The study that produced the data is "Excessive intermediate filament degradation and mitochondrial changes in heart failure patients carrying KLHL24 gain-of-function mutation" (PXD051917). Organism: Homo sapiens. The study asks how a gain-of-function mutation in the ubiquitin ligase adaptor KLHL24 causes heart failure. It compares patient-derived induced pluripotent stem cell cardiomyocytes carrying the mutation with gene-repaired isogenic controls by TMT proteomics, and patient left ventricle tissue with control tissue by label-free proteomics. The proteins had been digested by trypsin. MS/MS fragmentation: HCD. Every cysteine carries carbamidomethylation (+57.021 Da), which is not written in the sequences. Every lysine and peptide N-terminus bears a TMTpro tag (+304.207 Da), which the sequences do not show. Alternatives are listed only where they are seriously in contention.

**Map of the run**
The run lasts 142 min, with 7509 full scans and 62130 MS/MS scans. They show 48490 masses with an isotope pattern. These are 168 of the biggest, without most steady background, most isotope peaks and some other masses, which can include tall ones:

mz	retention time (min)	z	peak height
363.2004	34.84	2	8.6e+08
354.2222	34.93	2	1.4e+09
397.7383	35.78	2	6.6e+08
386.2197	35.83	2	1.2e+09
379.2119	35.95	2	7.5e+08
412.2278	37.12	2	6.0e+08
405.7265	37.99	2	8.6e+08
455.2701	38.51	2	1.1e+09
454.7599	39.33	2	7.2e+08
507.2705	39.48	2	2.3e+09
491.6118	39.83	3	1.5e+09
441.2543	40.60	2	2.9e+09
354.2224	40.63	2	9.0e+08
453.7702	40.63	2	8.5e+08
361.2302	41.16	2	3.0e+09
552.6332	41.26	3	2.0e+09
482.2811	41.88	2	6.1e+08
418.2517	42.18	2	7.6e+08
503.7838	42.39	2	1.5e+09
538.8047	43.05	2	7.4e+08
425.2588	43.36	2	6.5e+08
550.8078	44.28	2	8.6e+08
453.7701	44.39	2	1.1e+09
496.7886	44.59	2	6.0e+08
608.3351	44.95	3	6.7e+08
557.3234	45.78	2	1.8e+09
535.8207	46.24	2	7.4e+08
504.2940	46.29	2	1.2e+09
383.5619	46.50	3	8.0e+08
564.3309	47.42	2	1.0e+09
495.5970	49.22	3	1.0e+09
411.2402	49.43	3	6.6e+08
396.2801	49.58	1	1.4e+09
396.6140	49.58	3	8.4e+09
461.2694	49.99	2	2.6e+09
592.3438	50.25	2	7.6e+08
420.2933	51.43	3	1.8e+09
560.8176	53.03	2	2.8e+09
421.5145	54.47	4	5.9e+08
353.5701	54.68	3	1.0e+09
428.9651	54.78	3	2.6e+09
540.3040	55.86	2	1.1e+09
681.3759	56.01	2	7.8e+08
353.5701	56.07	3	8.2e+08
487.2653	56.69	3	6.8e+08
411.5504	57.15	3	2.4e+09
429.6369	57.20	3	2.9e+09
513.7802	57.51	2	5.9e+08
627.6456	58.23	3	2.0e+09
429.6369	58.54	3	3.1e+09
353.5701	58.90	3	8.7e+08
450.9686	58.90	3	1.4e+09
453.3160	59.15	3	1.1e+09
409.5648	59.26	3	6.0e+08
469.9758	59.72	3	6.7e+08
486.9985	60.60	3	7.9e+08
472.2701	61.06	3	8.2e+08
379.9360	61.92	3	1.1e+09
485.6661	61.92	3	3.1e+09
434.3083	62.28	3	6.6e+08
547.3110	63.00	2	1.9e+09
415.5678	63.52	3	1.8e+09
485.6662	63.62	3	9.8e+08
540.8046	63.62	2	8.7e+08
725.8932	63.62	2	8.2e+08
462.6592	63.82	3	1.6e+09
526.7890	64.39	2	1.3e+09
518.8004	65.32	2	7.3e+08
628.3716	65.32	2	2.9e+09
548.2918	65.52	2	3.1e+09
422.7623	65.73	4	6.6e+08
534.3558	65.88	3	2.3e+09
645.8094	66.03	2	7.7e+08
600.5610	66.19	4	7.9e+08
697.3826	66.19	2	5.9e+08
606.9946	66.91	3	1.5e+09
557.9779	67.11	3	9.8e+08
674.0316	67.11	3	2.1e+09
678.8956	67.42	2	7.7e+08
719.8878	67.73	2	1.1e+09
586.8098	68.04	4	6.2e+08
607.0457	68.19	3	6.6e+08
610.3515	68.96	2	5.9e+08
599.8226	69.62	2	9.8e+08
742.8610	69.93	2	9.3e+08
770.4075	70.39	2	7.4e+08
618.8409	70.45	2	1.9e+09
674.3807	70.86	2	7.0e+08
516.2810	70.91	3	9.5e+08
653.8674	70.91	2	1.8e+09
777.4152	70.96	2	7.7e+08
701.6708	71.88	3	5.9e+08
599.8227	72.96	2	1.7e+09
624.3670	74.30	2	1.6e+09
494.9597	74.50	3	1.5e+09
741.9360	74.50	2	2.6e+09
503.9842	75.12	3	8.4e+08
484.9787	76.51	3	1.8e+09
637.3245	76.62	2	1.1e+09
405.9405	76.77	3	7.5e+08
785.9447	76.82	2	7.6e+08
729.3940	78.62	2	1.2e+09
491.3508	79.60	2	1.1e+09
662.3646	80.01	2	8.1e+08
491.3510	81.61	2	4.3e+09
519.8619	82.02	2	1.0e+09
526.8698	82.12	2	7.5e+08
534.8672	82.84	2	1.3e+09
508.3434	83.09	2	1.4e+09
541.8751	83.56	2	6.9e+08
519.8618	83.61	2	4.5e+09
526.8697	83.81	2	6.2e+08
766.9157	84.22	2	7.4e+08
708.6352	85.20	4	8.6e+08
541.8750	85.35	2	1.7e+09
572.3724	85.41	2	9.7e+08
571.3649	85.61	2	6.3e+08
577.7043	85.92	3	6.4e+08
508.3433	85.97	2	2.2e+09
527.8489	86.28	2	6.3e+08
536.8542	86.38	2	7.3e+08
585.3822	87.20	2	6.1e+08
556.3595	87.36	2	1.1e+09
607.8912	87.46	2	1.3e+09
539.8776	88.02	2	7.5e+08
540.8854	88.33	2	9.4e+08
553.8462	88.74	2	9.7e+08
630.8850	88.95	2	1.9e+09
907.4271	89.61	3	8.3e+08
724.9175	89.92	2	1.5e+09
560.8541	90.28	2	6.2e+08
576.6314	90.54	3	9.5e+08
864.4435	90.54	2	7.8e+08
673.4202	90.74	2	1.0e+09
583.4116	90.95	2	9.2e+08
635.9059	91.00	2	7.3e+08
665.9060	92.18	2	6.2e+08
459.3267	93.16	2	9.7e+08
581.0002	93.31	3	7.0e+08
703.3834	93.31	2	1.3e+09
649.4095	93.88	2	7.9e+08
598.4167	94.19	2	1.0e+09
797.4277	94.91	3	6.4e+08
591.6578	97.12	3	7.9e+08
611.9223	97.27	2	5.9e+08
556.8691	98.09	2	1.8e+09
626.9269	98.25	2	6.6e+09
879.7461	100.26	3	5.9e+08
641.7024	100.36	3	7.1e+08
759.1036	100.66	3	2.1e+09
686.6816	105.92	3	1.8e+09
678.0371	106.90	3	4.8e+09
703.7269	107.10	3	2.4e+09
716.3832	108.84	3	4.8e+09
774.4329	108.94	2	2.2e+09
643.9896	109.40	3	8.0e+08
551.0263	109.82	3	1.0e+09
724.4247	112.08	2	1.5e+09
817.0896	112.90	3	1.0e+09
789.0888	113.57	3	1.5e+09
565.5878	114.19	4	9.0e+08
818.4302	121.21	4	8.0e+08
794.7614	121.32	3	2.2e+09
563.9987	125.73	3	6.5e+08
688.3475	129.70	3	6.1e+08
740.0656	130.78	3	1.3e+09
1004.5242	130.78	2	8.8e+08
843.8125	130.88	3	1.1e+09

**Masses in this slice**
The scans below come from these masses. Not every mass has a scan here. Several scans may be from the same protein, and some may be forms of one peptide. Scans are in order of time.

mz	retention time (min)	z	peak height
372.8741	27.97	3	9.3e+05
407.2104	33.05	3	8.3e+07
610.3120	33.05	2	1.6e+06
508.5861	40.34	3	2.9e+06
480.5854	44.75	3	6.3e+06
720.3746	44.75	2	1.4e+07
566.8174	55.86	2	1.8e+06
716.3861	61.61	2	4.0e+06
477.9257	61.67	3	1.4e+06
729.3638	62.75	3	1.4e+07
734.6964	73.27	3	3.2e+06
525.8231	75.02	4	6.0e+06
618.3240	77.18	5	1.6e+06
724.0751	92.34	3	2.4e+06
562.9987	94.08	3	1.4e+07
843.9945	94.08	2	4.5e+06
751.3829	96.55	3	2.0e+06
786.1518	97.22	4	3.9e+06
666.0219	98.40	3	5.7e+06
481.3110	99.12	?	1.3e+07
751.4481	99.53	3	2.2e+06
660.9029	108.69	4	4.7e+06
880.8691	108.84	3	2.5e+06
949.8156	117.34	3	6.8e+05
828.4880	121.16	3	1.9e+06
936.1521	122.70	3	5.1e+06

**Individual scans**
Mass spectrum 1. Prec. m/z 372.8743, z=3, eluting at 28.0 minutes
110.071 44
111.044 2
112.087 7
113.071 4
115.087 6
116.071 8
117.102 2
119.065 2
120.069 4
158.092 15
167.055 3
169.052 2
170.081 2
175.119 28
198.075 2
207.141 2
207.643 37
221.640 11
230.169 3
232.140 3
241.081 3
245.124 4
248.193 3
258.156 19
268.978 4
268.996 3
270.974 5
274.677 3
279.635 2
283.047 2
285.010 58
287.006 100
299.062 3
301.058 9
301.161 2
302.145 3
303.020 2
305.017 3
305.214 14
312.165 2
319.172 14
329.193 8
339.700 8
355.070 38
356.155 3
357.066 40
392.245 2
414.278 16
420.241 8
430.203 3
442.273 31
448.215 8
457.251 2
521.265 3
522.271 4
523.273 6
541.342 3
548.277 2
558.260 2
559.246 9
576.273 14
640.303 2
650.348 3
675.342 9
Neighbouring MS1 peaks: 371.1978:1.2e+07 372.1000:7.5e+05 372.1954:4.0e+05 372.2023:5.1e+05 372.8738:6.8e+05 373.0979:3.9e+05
Fragment matches:
m/z 110.071: immonium H
m/z 112.087: immonium R-NH3
m/z 158.092: y1-NH3
m/z 175.119: y1
m/z 221.640: b1^2
m/z 245.124: y2-NH3
m/z 279.635: y5-H2O^2
m/z 301.161: y3-H2O
m/z 302.145: y3-NH3
m/z 305.214: whole tag
m/z 319.172: y3
m/z 414.278: a1
m/z 430.203: y4-H2O
m/z 442.273: b1
m/z 448.215: y4
m/z 541.342: b2
m/z 558.260: y5-H2O
m/z 559.246: y5-NH3
m/z 576.273: y5
m/z 675.342: y6
Suggested sequence: HVQEGSR
Estimated probability: 0.99
Protein: NHS-like protein 1 (NHSL1, Q5SYE7)

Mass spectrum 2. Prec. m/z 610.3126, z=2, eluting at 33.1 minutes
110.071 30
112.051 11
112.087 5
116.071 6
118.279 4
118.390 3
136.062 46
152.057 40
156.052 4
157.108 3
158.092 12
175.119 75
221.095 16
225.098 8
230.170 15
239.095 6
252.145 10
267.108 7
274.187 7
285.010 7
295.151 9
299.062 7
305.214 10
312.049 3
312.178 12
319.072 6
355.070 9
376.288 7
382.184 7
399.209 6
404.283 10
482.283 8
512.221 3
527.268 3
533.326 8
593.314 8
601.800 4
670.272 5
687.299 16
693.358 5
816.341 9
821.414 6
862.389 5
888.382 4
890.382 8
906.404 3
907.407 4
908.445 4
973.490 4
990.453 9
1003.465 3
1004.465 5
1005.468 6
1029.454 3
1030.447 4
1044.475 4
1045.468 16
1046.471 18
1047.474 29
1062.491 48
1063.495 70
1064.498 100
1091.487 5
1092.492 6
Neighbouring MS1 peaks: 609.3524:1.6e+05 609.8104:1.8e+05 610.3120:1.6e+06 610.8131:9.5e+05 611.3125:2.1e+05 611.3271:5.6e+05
Fragment matches:
m/z 110.071: immonium H
m/z 112.087: immonium R-NH3
m/z 157.108: y1-H2O
m/z 158.092: y1-NH3
m/z 175.119: y1
m/z 295.151: y2-NH3
m/z 305.214: whole tag
m/z 312.178: y2
m/z 376.288: a1
m/z 382.184: y3-NH3
m/z 399.209: y3
m/z 404.283: b1
m/z 527.268: y4
m/z 533.326: b2
m/z 601.800: precursor-NH3^2
m/z 670.272: y5-NH3
m/z 687.299: y5
m/z 693.358: b3
m/z 816.341: y6
m/z 821.414: b4
m/z 908.445: b5
Suggested sequence: VECQSHR
Estimated probability: 0.99
Protein: Proteasome subunit alpha type-7 (PSMA7, O14818)

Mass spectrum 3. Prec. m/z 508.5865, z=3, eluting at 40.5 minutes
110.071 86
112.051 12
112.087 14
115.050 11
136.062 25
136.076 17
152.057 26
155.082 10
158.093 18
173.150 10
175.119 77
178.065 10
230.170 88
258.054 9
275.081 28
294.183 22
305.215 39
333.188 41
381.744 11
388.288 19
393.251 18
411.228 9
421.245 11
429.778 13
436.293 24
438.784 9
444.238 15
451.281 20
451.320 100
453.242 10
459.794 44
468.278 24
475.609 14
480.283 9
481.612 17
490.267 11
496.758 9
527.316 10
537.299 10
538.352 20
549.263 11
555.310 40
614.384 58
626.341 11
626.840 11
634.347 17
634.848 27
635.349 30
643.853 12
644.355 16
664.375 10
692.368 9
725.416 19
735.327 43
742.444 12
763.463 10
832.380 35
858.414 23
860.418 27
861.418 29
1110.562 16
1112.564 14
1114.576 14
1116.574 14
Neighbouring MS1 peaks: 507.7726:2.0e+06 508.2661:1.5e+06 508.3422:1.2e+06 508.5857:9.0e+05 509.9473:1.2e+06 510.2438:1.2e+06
Fragment matches:
m/z 110.071: immonium H
m/z 112.087: immonium R-NH3
m/z 136.076: immonium Y
m/z 158.093: y1-NH3
m/z 175.119: y1
m/z 305.215: whole tag
m/z 333.188: y3
m/z 468.278: b1
m/z 527.316: a2
m/z 537.299: b2-H2O
m/z 549.263: y5
m/z 555.310: b2
m/z 664.375: a3
m/z 692.368: b3
m/z 735.327: y7
m/z 832.380: y8
Suggested sequence: YSHPGETDGTR
Estimated probability: 0.99
Protein: Protein mono-ADP-ribosyltransferase PARP4 (PARP4, Q9UKK3)

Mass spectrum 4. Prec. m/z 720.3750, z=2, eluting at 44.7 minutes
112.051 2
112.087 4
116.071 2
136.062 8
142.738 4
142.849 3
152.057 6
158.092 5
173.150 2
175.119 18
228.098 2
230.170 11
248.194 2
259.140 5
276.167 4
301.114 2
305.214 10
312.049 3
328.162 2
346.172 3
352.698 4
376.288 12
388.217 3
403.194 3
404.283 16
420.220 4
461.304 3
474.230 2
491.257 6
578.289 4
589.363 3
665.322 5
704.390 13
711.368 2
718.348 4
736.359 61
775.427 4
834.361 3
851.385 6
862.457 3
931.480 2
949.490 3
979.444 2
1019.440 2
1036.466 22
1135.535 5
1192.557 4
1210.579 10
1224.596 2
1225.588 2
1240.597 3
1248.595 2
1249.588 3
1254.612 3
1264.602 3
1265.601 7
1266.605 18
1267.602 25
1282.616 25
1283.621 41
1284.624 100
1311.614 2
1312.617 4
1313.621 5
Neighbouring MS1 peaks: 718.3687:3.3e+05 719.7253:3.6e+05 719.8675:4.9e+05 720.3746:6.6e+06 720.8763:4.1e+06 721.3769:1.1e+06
Fragment matches:
m/z 112.087: immonium R-NH3
m/z 158.092: y1-NH3
m/z 175.119: y1
m/z 259.140: y2-NH3
m/z 276.167: y2
m/z 301.114: internal GQD
m/z 305.214: whole tag
m/z 346.172: y3-NH3
m/z 376.288: a1
m/z 403.194: y4-NH3
m/z 404.283: b1
m/z 420.220: y4
m/z 461.304: b2
m/z 474.230: y5-NH3
m/z 491.257: y5
m/z 578.289: y6
m/z 589.363: b3
m/z 665.322: y7
m/z 704.390: b4
m/z 711.368: precursor-H2O^2
m/z 718.348: y8-H2O
m/z 736.359: y8
m/z 775.427: b5
m/z 834.361: y9-NH3
m/z 851.385: y9
m/z 862.457: b6
m/z 931.480: b7-H2O
m/z 949.490: b7
m/z 979.444: y10
m/z 1019.440: y11-NH3
m/z 1036.466: y11
m/z 1248.595: b11-NH3
m/z 1249.588: b11-NH3+i
Suggested sequence: VGQDASSAGSTR
Estimated probability: 0.99
Protein: Ephrin-B2 (EFNB2, P52799)

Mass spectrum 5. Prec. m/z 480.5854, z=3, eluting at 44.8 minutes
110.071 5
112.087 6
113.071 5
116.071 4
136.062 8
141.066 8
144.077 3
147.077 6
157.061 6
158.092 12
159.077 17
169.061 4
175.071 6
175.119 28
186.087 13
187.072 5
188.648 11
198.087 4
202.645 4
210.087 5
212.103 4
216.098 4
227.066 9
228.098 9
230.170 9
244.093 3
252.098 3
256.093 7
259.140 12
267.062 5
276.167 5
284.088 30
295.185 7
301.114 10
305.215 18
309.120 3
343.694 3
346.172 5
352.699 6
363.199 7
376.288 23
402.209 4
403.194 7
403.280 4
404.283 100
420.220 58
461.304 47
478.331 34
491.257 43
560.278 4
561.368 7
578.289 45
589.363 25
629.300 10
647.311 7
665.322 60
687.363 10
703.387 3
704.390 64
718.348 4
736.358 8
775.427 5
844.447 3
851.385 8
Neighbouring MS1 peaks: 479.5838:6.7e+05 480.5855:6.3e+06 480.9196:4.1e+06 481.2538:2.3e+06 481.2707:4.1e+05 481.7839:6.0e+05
Same neutral mass as scan 4, at another charge and at about the same time. The peaks in common include scan 4's y1, y2, y4, y5, y6, y7, y8 and y9.
Fragment matches:
m/z 112.087: immonium R-NH3
m/z 141.066: internal AS-H2O
m/z 147.077: internal SS-CO
m/z 157.061: internal SS-H2O
m/z 158.092: y1-NH3
m/z 159.077: internal AS
m/z 175.071: internal SS
m/z 175.119: y1
m/z 186.087: internal GQ
m/z 187.072: internal DA
m/z 198.087: internal SAG-H2O
m/z 216.098: internal SAG
m/z 244.093: internal QD
m/z 259.140: y2-NH3
m/z 276.167: y2
m/z 301.114: internal GQD
m/z 305.215: whole tag
m/z 346.172: y3-NH3
m/z 363.199: y3
m/z 376.288: a1
m/z 402.209: y4-H2O
m/z 403.194: y4-NH3
m/z 404.283: b1
m/z 420.220: y4
m/z 461.304: b2
m/z 491.257: y5
m/z 560.278: y6-H2O
m/z 561.368: a3
m/z 578.289: y6
m/z 589.363: b3
m/z 647.311: y7-H2O
m/z 665.322: y7
m/z 687.363: b4-NH3
m/z 704.390: b4
m/z 718.348: y8-H2O
m/z 736.358: y8
m/z 775.427: b5
m/z 844.447: b6-H2O
m/z 851.385: y9
Suggested sequence: VGQDASSAGSTR
Estimated probability: 0.99
Protein: Ephrin-B2 (EFNB2, P52799)

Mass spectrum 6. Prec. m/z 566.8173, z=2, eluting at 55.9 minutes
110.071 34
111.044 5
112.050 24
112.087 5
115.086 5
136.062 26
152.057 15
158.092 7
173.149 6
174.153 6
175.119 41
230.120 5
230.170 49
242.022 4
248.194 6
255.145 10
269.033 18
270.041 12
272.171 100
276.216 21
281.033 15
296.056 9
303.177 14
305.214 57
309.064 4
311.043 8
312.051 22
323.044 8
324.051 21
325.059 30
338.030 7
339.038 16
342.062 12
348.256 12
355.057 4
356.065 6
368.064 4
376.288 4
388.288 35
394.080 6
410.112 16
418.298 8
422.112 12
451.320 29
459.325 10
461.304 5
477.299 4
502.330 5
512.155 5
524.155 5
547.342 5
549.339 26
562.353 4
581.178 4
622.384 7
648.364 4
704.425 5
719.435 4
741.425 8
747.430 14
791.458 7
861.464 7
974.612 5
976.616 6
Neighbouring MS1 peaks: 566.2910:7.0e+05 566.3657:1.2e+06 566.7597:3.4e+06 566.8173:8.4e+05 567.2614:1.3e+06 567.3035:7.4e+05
Fragment matches:
m/z 112.087: immonium R-NH3
m/z 158.092: y1-NH3
m/z 175.119: y1
m/z 255.145: y2-NH3
m/z 272.171: y2
m/z 305.214: whole tag
m/z 418.298: b1
m/z 547.342: b2
m/z 861.464: b5
Suggested sequence: LEAQDPR
Estimated probability: 0.30
Lower-ranked matches: other (0.70)
Protein: Polycomb protein SCMH1 (SCMH1, Q96GD3), if the peptide is right

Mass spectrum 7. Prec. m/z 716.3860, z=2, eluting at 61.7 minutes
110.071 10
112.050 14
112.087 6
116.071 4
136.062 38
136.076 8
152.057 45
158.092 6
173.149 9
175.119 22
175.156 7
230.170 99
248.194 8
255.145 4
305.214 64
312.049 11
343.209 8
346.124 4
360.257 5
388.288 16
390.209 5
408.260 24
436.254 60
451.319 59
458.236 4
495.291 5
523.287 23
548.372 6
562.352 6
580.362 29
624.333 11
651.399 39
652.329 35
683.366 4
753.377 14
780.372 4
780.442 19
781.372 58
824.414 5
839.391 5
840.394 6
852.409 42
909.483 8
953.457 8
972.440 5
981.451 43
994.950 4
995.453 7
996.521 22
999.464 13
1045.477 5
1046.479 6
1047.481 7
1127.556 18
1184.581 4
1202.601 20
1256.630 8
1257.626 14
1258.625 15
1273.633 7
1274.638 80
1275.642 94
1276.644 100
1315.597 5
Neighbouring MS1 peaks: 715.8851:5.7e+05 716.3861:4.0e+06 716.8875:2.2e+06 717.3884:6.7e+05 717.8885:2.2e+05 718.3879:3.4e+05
Fragment matches:
m/z 305.214: whole tag
m/z 346.124: internal SEE
m/z 408.260: a1
m/z 436.254: b1
m/z 451.319: y1
m/z 495.291: a2
m/z 523.287: b2
m/z 562.352: y2-H2O
m/z 580.362: y2
m/z 624.333: a3
m/z 651.399: y3
m/z 652.329: b3
m/z 753.377: a4
m/z 780.442: y4
m/z 781.372: b4
m/z 824.414: a5
m/z 852.409: b5
m/z 909.483: y5
m/z 953.457: a6
m/z 981.451: b6
m/z 996.521: y6
Suggested sequence: MSEEAEK
Estimated probability: 0.99
Protein: Protein FAM177A1 (FAM177A1, Q8N128)

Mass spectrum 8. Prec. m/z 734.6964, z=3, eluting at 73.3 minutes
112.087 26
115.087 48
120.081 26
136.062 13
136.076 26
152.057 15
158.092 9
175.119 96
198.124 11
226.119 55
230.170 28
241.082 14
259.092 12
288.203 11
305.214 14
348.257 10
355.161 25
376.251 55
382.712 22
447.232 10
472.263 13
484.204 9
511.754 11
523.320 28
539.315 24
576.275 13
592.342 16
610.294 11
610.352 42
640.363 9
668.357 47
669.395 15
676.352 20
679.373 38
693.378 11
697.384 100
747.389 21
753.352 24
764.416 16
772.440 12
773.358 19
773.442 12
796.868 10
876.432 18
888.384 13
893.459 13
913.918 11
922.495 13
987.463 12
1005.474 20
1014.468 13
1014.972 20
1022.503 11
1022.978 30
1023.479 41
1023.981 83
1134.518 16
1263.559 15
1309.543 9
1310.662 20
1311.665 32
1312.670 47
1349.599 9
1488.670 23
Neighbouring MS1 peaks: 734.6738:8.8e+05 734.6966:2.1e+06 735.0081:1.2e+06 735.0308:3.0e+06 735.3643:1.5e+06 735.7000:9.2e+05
Fragment matches:
m/z 112.087: immonium R-NH3
m/z 120.081: immonium F
m/z 158.092: y1-NH3
m/z 175.119: y1
m/z 198.124: internal PQ-CO
m/z 226.119: internal PQ
m/z 241.082: internal EE-H2O
m/z 259.092: internal EE
m/z 305.214: whole tag
m/z 348.257: a1
m/z 355.161: internal PQE
m/z 376.251: b1
m/z 382.712: y7^2
m/z 447.232: y8^2
m/z 472.263: y4-NH3
m/z 484.204: internal PQEE
m/z 511.754: y9^2
m/z 523.320: b2
m/z 576.275: y10^2
m/z 592.342: b3-H2O
m/z 610.352: b3
m/z 676.352: y6-NH3
m/z 679.373: b4-H2O
m/z 693.378: y6
m/z 697.384: b4
m/z 747.389: y7-NH3
m/z 753.352: y13^2
m/z 764.416: y7
m/z 796.868: y14^2
m/z 876.432: y8-NH3
m/z 893.459: y8
m/z 913.918: y16^2
m/z 922.495: b6
m/z 1005.474: y9-NH3
m/z 1022.503: y9
m/z 1134.518: y10-NH3
m/z 1263.559: y11-NH3
m/z 1488.670: y13-NH3
Suggested sequence: AFSSPQEEEEAGFTGRR
Estimated probability: 0.99
Protein: Elongin-A (ELOA, Q14241)

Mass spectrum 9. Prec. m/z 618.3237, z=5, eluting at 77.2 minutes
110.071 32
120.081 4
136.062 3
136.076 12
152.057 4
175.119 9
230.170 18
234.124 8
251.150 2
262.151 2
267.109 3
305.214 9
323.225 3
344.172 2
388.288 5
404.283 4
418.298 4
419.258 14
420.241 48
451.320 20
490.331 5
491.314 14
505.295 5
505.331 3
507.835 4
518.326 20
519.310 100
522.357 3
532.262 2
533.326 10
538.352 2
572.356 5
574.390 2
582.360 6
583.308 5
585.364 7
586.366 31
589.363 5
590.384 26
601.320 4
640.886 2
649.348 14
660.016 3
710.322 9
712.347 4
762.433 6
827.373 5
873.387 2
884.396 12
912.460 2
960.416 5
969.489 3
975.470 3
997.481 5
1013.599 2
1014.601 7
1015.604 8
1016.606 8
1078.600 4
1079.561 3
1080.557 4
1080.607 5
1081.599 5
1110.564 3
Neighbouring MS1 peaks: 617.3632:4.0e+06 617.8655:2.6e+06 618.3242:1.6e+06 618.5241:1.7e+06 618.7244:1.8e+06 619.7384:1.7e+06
Fragment matches:
m/z 110.071: immonium H
m/z 136.076: immonium Y
m/z 305.214: whole tag
m/z 420.241: b1
m/z 451.320: y1
m/z 507.835: y3^2
m/z 572.356: y4^2
m/z 583.308: b2
m/z 640.886: y5^2
m/z 660.016: y11^3
m/z 712.347: b3
m/z 827.373: b4
m/z 884.396: b5
m/z 969.489: a6
m/z 997.481: b6
m/z 1110.564: b7
Suggested sequence: DYEDGILHENETSHEMKK
Estimated probability: 0.98
Protein: Protein mono-ADP-ribosyltransferase PARP4 (PARP4, Q9UKK3)

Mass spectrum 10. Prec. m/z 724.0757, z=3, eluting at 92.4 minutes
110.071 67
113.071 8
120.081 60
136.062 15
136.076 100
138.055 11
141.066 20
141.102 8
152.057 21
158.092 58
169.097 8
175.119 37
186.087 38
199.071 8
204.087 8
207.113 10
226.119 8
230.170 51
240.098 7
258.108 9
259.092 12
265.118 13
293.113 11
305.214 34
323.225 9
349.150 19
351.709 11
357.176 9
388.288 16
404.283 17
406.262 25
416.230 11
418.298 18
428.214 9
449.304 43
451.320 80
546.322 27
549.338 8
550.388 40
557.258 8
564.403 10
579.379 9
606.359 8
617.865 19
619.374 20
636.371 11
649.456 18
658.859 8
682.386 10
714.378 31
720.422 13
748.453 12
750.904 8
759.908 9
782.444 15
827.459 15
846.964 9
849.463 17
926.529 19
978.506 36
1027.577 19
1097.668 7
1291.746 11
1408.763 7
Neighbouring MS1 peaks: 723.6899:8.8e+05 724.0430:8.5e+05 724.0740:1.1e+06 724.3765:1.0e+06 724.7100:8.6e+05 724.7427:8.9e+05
Fragment matches:
m/z 305.214: whole tag
m/z 404.283: b1
m/z 451.320: y1
m/z 550.388: y2
m/z 619.374: b3
m/z 649.456: y3
m/z 720.422: b4
m/z 849.463: b5
m/z 978.506: b6
Suggested sequence: VSQTEEIDTDVVVK
Estimated probability: 0.99
Protein: Vacuolar protein sorting-associated protein 54 (VPS54, Q9P1Q0)

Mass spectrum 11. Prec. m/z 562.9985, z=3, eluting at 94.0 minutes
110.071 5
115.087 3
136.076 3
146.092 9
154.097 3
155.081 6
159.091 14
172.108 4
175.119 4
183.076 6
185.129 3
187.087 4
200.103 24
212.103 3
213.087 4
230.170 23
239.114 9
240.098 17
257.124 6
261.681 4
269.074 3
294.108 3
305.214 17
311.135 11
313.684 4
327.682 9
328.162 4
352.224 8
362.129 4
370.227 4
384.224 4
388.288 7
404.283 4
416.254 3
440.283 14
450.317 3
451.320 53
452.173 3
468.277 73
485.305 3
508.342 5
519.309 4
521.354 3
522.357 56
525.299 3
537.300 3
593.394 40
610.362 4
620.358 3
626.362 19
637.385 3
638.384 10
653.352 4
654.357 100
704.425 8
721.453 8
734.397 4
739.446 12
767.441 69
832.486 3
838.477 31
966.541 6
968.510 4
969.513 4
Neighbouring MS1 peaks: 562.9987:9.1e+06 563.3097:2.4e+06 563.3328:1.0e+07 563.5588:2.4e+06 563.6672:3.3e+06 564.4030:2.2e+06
Fragment matches:
m/z 136.076: immonium Y
m/z 159.091: immonium W
m/z 172.108: internal AQ-CO
m/z 185.129: internal LA
m/z 200.103: internal AQ
m/z 257.124: internal QQ
m/z 261.681: y2^2
m/z 305.214: whole tag
m/z 328.162: internal AQQ
m/z 440.283: a1
m/z 451.320: y1
m/z 468.277: b1
m/z 522.357: y2
m/z 593.394: y3
m/z 610.362: y8^2
m/z 626.362: a2
m/z 654.357: b2
m/z 704.425: y4-NH3
m/z 721.453: y4
m/z 739.446: a3
m/z 767.441: b3
m/z 832.486: y5-NH3
m/z 838.477: b4
m/z 966.541: b5
Suggested sequence: YWLAQQAAK
Estimated probability: 0.99
Protein: Large ribosomal subunit protein bL9m (MRPL9, Q9BYD2)

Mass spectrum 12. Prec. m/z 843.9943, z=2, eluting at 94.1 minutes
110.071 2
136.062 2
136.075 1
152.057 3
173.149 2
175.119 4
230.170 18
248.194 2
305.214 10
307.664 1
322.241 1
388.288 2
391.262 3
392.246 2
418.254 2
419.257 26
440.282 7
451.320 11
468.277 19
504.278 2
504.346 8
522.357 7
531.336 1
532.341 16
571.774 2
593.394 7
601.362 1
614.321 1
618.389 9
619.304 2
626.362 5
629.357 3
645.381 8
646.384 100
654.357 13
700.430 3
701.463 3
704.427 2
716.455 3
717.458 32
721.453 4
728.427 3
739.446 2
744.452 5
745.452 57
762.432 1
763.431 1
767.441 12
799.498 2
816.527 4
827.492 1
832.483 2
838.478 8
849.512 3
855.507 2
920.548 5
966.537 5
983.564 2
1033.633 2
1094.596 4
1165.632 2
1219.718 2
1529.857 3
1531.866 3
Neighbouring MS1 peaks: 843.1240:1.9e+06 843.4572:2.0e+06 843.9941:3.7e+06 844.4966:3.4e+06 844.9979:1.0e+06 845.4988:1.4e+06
The same neutral mass as scan 11, in a different charge state and at about the same time. The peaks in common include scan 11's b2, b3, b4, b5, y1, y2, y3 and y4.
Fragment matches:
m/z 136.075: immonium Y
m/z 305.214: whole tag
m/z 440.282: a1
m/z 451.320: y1
m/z 468.277: b1
m/z 504.346: y2-H2O
m/z 522.357: y2
m/z 593.394: y3
m/z 626.362: a2
m/z 654.357: b2
m/z 704.427: y4-NH3
m/z 721.453: y4
m/z 739.446: a3
m/z 767.441: b3
m/z 832.483: y5-NH3
m/z 838.478: b4
m/z 849.512: y5
m/z 920.548: y6
m/z 966.537: b5
m/z 1033.633: y7
m/z 1094.596: b6
m/z 1165.632: b7
m/z 1219.718: y8
Suggested sequence: YWLAQQAAK
Estimated probability: 0.99
Protein: Large ribosomal subunit protein bL9m (MRPL9, Q9BYD2)

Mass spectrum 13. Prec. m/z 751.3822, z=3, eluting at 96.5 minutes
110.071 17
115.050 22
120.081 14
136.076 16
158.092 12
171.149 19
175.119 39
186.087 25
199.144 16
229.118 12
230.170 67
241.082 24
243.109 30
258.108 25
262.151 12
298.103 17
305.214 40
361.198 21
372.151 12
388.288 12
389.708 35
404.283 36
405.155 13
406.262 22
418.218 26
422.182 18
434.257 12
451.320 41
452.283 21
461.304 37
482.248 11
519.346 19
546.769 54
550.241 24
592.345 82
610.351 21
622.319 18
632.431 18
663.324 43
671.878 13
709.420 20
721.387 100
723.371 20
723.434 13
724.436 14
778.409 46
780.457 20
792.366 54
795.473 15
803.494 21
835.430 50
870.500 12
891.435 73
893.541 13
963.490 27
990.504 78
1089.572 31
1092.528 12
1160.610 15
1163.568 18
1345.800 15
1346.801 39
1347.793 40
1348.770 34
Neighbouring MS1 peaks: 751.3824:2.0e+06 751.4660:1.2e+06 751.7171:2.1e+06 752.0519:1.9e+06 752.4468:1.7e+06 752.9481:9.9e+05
Fragment matches:
m/z 115.050: internal GG
m/z 158.092: y1-NH3
m/z 171.149: internal VV-CO
m/z 175.119: y1
m/z 186.087: internal GQ
m/z 199.144: internal VV
m/z 229.118: internal VE
m/z 243.109: internal GGQ
m/z 258.108: internal QE
m/z 262.151: y2
m/z 305.214: whole tag
m/z 372.151: internal EGGQ
m/z 404.283: b1
m/z 405.155: y3-NH3
m/z 422.182: y3
m/z 461.304: b2
m/z 550.241: y4
m/z 592.345: b3
m/z 663.324: y5
m/z 721.387: b4
m/z 778.409: b5
m/z 792.366: y6
m/z 835.430: b6
m/z 891.435: y7
m/z 963.490: b7
m/z 990.504: y8
m/z 1089.572: y9
m/z 1092.528: b8
m/z 1160.610: y10
m/z 1163.568: b9
Suggested sequence: VGMEGGQEAVVVELQCSR
Estimated probability: 0.99
Protein: Protein mono-ADP-ribosyltransferase PARP4 (PARP4, Q9UKK3)

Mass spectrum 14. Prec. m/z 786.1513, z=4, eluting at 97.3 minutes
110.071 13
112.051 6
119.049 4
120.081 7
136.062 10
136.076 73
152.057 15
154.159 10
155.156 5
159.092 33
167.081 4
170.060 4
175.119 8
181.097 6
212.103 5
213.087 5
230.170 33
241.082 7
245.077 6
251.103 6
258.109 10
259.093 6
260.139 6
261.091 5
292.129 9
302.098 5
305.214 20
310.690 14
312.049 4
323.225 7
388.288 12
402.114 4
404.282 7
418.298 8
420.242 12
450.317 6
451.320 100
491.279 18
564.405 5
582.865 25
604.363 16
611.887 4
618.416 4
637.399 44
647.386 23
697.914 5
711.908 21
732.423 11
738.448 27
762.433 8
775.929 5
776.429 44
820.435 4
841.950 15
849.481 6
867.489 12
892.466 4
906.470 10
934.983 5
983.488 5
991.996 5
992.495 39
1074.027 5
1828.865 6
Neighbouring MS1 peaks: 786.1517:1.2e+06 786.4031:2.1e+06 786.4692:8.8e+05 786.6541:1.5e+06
Fragment matches:
m/z 136.076: immonium Y
m/z 159.092: immonium W
m/z 241.082: internal EE-H2O
m/z 258.109: internal QE
m/z 259.093: internal EE
m/z 261.091: internal EM
m/z 292.129: internal YQ
m/z 302.098: internal EGD
m/z 305.214: whole tag
m/z 310.690: y2-NH3^2
m/z 420.242: b1
m/z 451.320: y1
m/z 491.279: b2
m/z 582.865: b5^2
m/z 604.363: b3
m/z 637.399: y2
m/z 647.386: b6^2
m/z 711.908: b7^2
m/z 732.423: b4
m/z 738.448: y3
m/z 776.429: b8^2
m/z 820.435: internal KEEE
m/z 841.950: b9^2
m/z 849.481: y4-H2O
m/z 867.489: y4
m/z 906.470: b10^2
m/z 934.983: b11^2
m/z 983.488: b12-H2O^2
m/z 992.495: b12^2
m/z 1074.027: b13^2
Suggested sequence: DALQKEEEMEGDYQETWK
Estimated probability: 0.99
Protein: Elongin-A (ELOA, Q14241)

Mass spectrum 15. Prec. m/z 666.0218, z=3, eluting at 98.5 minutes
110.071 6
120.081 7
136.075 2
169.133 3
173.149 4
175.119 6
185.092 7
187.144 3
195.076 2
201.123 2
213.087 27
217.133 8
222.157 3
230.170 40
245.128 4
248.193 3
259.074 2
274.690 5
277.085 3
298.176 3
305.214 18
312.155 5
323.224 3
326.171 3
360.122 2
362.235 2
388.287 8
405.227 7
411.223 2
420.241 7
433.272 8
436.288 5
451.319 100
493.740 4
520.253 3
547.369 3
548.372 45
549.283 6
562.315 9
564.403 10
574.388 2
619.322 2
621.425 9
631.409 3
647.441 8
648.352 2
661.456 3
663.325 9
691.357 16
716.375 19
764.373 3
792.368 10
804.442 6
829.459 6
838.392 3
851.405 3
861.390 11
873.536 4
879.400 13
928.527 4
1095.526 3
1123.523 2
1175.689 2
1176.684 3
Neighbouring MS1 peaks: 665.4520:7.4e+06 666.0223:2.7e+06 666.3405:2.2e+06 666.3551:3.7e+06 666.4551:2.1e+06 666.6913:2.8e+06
Fragment matches:
m/z 120.081: immonium F
m/z 185.092: internal SP
m/z 213.087: internal PD
m/z 217.133: internal PF-CO
m/z 245.128: internal PF
m/z 274.690: y2^2
m/z 305.214: whole tag
m/z 326.171: internal PDI
m/z 420.241: b1
m/z 451.319: y1
m/z 548.372: y2
m/z 549.283: b2
m/z 661.456: y3
m/z 663.325: b3
m/z 764.373: a4
m/z 792.368: b4
m/z 851.405: a5
m/z 861.390: b5-H2O
m/z 873.536: y5
m/z 879.400: b5
m/z 1095.526: a7
m/z 1123.523: b7
Suggested sequence: DENESPFPDIPK
Estimated probability: 0.99
Protein: Protein mono-ADP-ribosyltransferase PARP4 (PARP4, Q9UKK3)
Likely co-fragmented peptide: GAEEM(ox)ETVIPVDVMR (3+, m/z 666.01): y1 175.119, y3 405.227, b2 433.272, y4 520.253, b3 562.315, y5 619.322, b4 691.357, y6 716.375, y7 829.459, b5 838.392, y8 928.527

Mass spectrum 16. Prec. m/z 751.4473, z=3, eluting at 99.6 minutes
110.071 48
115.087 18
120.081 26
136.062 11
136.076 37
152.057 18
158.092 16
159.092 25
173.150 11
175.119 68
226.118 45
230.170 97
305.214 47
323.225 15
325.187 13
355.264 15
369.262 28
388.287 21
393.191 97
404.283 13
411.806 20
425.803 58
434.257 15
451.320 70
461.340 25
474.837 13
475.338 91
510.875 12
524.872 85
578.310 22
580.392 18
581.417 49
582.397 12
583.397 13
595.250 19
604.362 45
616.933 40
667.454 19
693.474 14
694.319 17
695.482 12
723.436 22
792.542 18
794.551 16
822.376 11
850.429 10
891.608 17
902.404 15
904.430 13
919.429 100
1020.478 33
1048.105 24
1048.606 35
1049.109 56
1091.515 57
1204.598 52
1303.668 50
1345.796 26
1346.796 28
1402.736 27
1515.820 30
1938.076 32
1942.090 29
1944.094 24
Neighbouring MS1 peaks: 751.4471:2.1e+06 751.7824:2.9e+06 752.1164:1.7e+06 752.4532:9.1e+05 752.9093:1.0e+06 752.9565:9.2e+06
Fragment matches:
m/z 158.092: y1-NH3
m/z 175.119: y1
m/z 305.214: whole tag
m/z 369.262: b1^2
m/z 425.803: b2^2
m/z 475.338: b3^2
m/z 524.872: b4^2
m/z 580.392: b5-H2O^2
m/z 1204.598: y10
m/z 1303.668: y11
m/z 1402.736: y12
m/z 1515.820: y13
Suggested sequence: KLVVENVDVLTQMR
Estimated probability: 0.90
Protein: Nck-associated protein 1 (NCKAP1, Q9Y2A7)

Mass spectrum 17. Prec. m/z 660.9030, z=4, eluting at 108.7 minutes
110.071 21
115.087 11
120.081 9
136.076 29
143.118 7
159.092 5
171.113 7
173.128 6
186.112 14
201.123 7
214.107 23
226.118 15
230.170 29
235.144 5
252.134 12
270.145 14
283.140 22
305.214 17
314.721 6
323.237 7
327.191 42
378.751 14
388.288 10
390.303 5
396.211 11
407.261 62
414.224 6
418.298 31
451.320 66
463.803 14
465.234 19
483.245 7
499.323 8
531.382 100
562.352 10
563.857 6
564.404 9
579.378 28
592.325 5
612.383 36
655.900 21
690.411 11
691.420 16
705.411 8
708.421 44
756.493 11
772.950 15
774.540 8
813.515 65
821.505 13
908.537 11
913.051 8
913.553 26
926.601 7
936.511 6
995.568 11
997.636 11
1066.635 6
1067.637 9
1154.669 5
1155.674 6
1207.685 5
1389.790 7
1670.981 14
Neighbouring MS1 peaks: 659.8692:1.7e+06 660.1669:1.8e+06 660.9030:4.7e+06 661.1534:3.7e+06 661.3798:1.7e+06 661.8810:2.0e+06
Fragment matches:
m/z 136.076: immonium Y
m/z 283.140: internal PQG
m/z 305.214: whole tag
m/z 390.303: a1
m/z 418.298: b1
m/z 451.320: y1
m/z 531.382: b2
m/z 563.857: y4^2
m/z 612.383: y5^2
m/z 655.900: y6^2
m/z 691.420: y7^2
m/z 756.493: b4
m/z 772.950: y8^2
m/z 813.515: b5
m/z 926.601: b6
m/z 997.636: b7
Suggested sequence: LLPQGLAVYASPENKK
Estimated probability: 0.99
Protein: Large ribosomal subunit protein bL9m (MRPL9, Q9BYD2)

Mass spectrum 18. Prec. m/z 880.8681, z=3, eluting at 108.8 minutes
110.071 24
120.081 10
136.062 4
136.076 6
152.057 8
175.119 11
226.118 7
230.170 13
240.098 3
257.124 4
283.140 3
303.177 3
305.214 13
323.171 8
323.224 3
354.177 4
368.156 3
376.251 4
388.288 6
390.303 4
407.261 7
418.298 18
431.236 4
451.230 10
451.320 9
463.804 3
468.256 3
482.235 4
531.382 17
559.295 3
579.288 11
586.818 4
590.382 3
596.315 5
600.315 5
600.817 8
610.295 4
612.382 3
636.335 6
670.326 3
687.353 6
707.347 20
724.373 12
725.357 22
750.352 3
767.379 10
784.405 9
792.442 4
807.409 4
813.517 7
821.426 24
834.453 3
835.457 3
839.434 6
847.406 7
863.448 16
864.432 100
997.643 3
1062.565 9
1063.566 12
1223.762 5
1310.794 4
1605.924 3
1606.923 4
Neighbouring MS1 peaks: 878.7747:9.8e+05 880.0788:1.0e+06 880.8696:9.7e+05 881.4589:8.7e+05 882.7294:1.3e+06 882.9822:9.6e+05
Same neutral mass as scan 17, at another charge and at about the same time. Recurring here: scan 17's b1, b2, b5, b7, y1 and y5^2.
Fragment matches:
m/z 136.076: immonium Y
m/z 305.214: whole tag
m/z 390.303: a1
m/z 418.298: b1
m/z 451.320: y1
m/z 531.382: b2
m/z 612.382: y5^2
m/z 813.517: b5
m/z 997.643: b7
m/z 1223.762: y5
m/z 1310.794: y6
Suggested sequence: LLPQGLAVYASPENKK
Estimated probability: 0.90
Protein: Large ribosomal subunit protein bL9m (MRPL9, Q9BYD2)

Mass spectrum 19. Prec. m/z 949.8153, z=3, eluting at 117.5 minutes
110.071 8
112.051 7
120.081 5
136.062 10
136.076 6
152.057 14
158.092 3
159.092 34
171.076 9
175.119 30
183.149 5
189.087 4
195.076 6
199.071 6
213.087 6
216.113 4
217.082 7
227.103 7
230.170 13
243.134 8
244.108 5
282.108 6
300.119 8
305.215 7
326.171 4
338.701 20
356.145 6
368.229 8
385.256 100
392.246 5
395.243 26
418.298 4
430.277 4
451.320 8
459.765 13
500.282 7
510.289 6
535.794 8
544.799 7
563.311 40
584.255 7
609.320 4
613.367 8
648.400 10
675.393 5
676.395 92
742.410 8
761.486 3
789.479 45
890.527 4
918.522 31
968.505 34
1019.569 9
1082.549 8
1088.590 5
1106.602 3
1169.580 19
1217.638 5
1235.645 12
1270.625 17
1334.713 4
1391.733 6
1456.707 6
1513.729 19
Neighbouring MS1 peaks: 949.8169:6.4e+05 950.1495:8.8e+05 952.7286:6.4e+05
Fragment matches:
m/z 158.092: y1-NH3
m/z 159.092: immonium W
m/z 171.076: internal TS-H2O
m/z 175.119: y1
m/z 189.087: internal TS
m/z 199.071: internal SE-H2O
m/z 213.087: internal DP
m/z 216.113: internal GW-CO
m/z 217.082: internal SE
m/z 227.103: internal PE
m/z 243.134: internal LE
m/z 244.108: internal GW
m/z 305.215: whole tag
m/z 326.171: internal LDP
m/z 356.145: internal PEE
m/z 368.229: y3-NH3
m/z 385.256: y3
m/z 392.246: b1
m/z 500.282: y4
m/z 563.311: b3
m/z 584.255: internal PEELD
m/z 613.367: y5
m/z 648.400: a4
m/z 676.395: b4
m/z 742.410: y6
m/z 761.486: a5
m/z 789.479: b5
m/z 890.527: a6
m/z 918.522: b6
m/z 968.505: y8
m/z 1019.569: b7
m/z 1082.549: y9
m/z 1088.590: b8-H2O
m/z 1106.602: b8
m/z 1169.580: y10
m/z 1217.638: b9-H2O
m/z 1235.645: b9
m/z 1270.625: y11
m/z 1334.713: b10
m/z 1391.733: b11
m/z 1456.707: y12
m/z 1513.729: y13
Suggested sequence: SGNLLETSEVGWTSNPEELDPIR
Estimated probability: 0.99
Protein: Centrosomal protein of 192 kDa (CEP192, Q8TEP8)

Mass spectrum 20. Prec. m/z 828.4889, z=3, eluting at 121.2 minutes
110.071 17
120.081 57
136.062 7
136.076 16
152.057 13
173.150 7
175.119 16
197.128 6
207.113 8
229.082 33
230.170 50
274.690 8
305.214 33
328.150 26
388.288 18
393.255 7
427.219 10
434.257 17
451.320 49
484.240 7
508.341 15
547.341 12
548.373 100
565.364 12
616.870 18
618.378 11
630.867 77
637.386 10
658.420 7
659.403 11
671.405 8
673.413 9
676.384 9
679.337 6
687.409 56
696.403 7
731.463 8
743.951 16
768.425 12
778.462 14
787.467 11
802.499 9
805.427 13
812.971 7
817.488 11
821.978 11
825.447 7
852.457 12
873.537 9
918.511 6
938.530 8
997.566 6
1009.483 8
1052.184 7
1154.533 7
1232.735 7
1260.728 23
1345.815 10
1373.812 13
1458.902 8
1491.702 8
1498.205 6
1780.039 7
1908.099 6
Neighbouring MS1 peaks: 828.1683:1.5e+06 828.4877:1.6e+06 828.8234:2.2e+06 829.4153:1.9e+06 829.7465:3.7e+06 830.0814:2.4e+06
Fragment matches:
m/z 120.081: immonium F
m/z 136.076: immonium Y
m/z 274.690: y2^2
m/z 305.214: whole tag
m/z 427.219: internal PSLE
m/z 451.320: y1
m/z 548.373: y2
m/z 630.867: b8^2
m/z 658.420: y3-H2O
m/z 659.403: y3-NH3
m/z 687.409: b9^2
m/z 743.951: b10^2
m/z 778.462: b11-H2O^2
m/z 787.467: b11^2
m/z 817.488: b4-NH3
m/z 821.978: b12-H2O^2
m/z 997.566: y6
m/z 1232.735: a8
m/z 1260.728: b8
m/z 1345.815: a9
m/z 1373.812: b9
Suggested sequence: YRPLPSLELISSFQPK
Estimated probability: 0.90
Protein: Elongin-A (ELOA, Q14241)

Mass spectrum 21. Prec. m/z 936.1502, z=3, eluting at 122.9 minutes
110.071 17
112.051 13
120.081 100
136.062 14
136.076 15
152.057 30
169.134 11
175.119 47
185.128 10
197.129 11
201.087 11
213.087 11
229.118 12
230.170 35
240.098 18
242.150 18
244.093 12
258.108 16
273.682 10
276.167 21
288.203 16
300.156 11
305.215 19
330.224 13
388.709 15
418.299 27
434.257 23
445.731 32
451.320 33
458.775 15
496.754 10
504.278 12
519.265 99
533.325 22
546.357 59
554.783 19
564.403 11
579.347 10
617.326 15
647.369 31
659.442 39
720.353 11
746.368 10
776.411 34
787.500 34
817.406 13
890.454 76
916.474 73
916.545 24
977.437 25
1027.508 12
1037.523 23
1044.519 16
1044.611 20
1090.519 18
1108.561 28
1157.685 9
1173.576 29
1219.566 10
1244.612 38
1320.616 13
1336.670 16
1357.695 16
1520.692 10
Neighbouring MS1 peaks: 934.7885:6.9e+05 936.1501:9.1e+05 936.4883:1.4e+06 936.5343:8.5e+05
Fragment matches:
m/z 120.081: immonium F
m/z 169.134: internal PV-CO
m/z 175.119: y1
m/z 185.128: internal AI
m/z 197.129: internal PV
m/z 201.087: internal AE
m/z 229.118: internal ID
m/z 240.098: internal EQ-H2O
m/z 244.093: internal NE
m/z 258.108: internal EQ
m/z 276.167: y2
m/z 300.156: internal AID
m/z 305.215: whole tag
m/z 434.257: b1
m/z 504.278: y4
m/z 533.325: b2
m/z 647.369: b3
m/z 720.353: y6
m/z 776.411: b4
m/z 890.454: b5
m/z 916.474: y8
m/z 1027.508: y9-NH3
m/z 1037.523: b6
m/z 1108.561: b7
m/z 1173.576: y10
m/z 1244.612: y11
m/z 1336.670: b9
m/z 1357.695: y12
Suggested sequence: EVNENFAIDLIAEQPVSEVETR
Estimated probability: 0.99
Protein: NADH dehydrogenase [ubiquinone] iron-sulfur protein 6, mitochondrial (NDUFS6, O75380)

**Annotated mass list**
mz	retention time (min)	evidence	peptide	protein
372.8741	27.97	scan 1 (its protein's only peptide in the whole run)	HVQEGSR	NHSL1 (rests on one peptide)
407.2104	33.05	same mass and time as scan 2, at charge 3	VECQSHR	PSMA7
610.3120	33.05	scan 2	VECQSHR	PSMA7
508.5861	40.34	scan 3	YSHPGETDGTR	PARP4
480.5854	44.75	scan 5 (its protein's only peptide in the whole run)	VGQDASSAGSTR	EFNB2 (rests on one peptide)
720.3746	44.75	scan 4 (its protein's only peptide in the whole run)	VGQDASSAGSTR	EFNB2 (rests on one peptide)
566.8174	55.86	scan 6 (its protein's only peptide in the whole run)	LEAQDPR (only a guess)	SCMH1, if the peptide is right (rests on one peptide)
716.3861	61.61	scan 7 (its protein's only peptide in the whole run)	MSEEAEK	FAM177A1 (rests on one peptide)
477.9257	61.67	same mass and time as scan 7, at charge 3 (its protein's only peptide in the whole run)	MSEEAEK	FAM177A1 (rests on one peptide)
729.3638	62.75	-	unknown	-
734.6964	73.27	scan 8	AFSSPQEEEEAGFTGRR	ELOA
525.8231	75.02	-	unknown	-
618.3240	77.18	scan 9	DYEDGILHENETSHEMKK	PARP4
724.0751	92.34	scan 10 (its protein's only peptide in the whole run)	VSQTEEIDTDVVVK	VPS54 (rests on one peptide)
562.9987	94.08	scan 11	YWLAQQAAK	MRPL9
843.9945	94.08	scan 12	YWLAQQAAK	MRPL9
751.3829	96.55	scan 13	VGMEGGQEAVVVELQCSR	PARP4
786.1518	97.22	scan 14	DALQKEEEMEGDYQETWK	ELOA
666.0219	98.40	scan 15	DENESPFPDIPK	PARP4
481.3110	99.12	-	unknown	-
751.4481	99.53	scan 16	KLVVENVDVLTQMR	NCKAP1
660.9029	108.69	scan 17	LLPQGLAVYASPENKK	MRPL9
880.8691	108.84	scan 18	LLPQGLAVYASPENKK	MRPL9
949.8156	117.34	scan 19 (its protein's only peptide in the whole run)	SGNLLETSEVGWTSNPEELDPIR	CEP192 (rests on one peptide)
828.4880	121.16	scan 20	YRPLPSLELISSFQPK	ELOA
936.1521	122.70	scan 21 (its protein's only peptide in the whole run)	EVNENFAIDLIAEQPVSEVETR	NDUFS6 (rests on one peptide)

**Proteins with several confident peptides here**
- Scans 3, 9, 13 and 15: 4 peptides of Protein mono-ADP-ribosyltransferase PARP4 (PARP4, Q9UKK3). These scans cover residues 160-177, 488-498, 1135-1152 and 1182-1193 of its 1724 residues.
- Scans 8, 14 and 20: 3 peptides of Elongin-A (ELOA, Q14241). These scans cover residues 100-117, 495-510 and 513-529 of its 772 residues.
- Scans 11, 12, 17 and 18: 2 peptides of Large ribosomal subunit protein bL9m (MRPL9, Q9BYD2). These scans cover residues 123-138 and 250-258 of its 267 residues.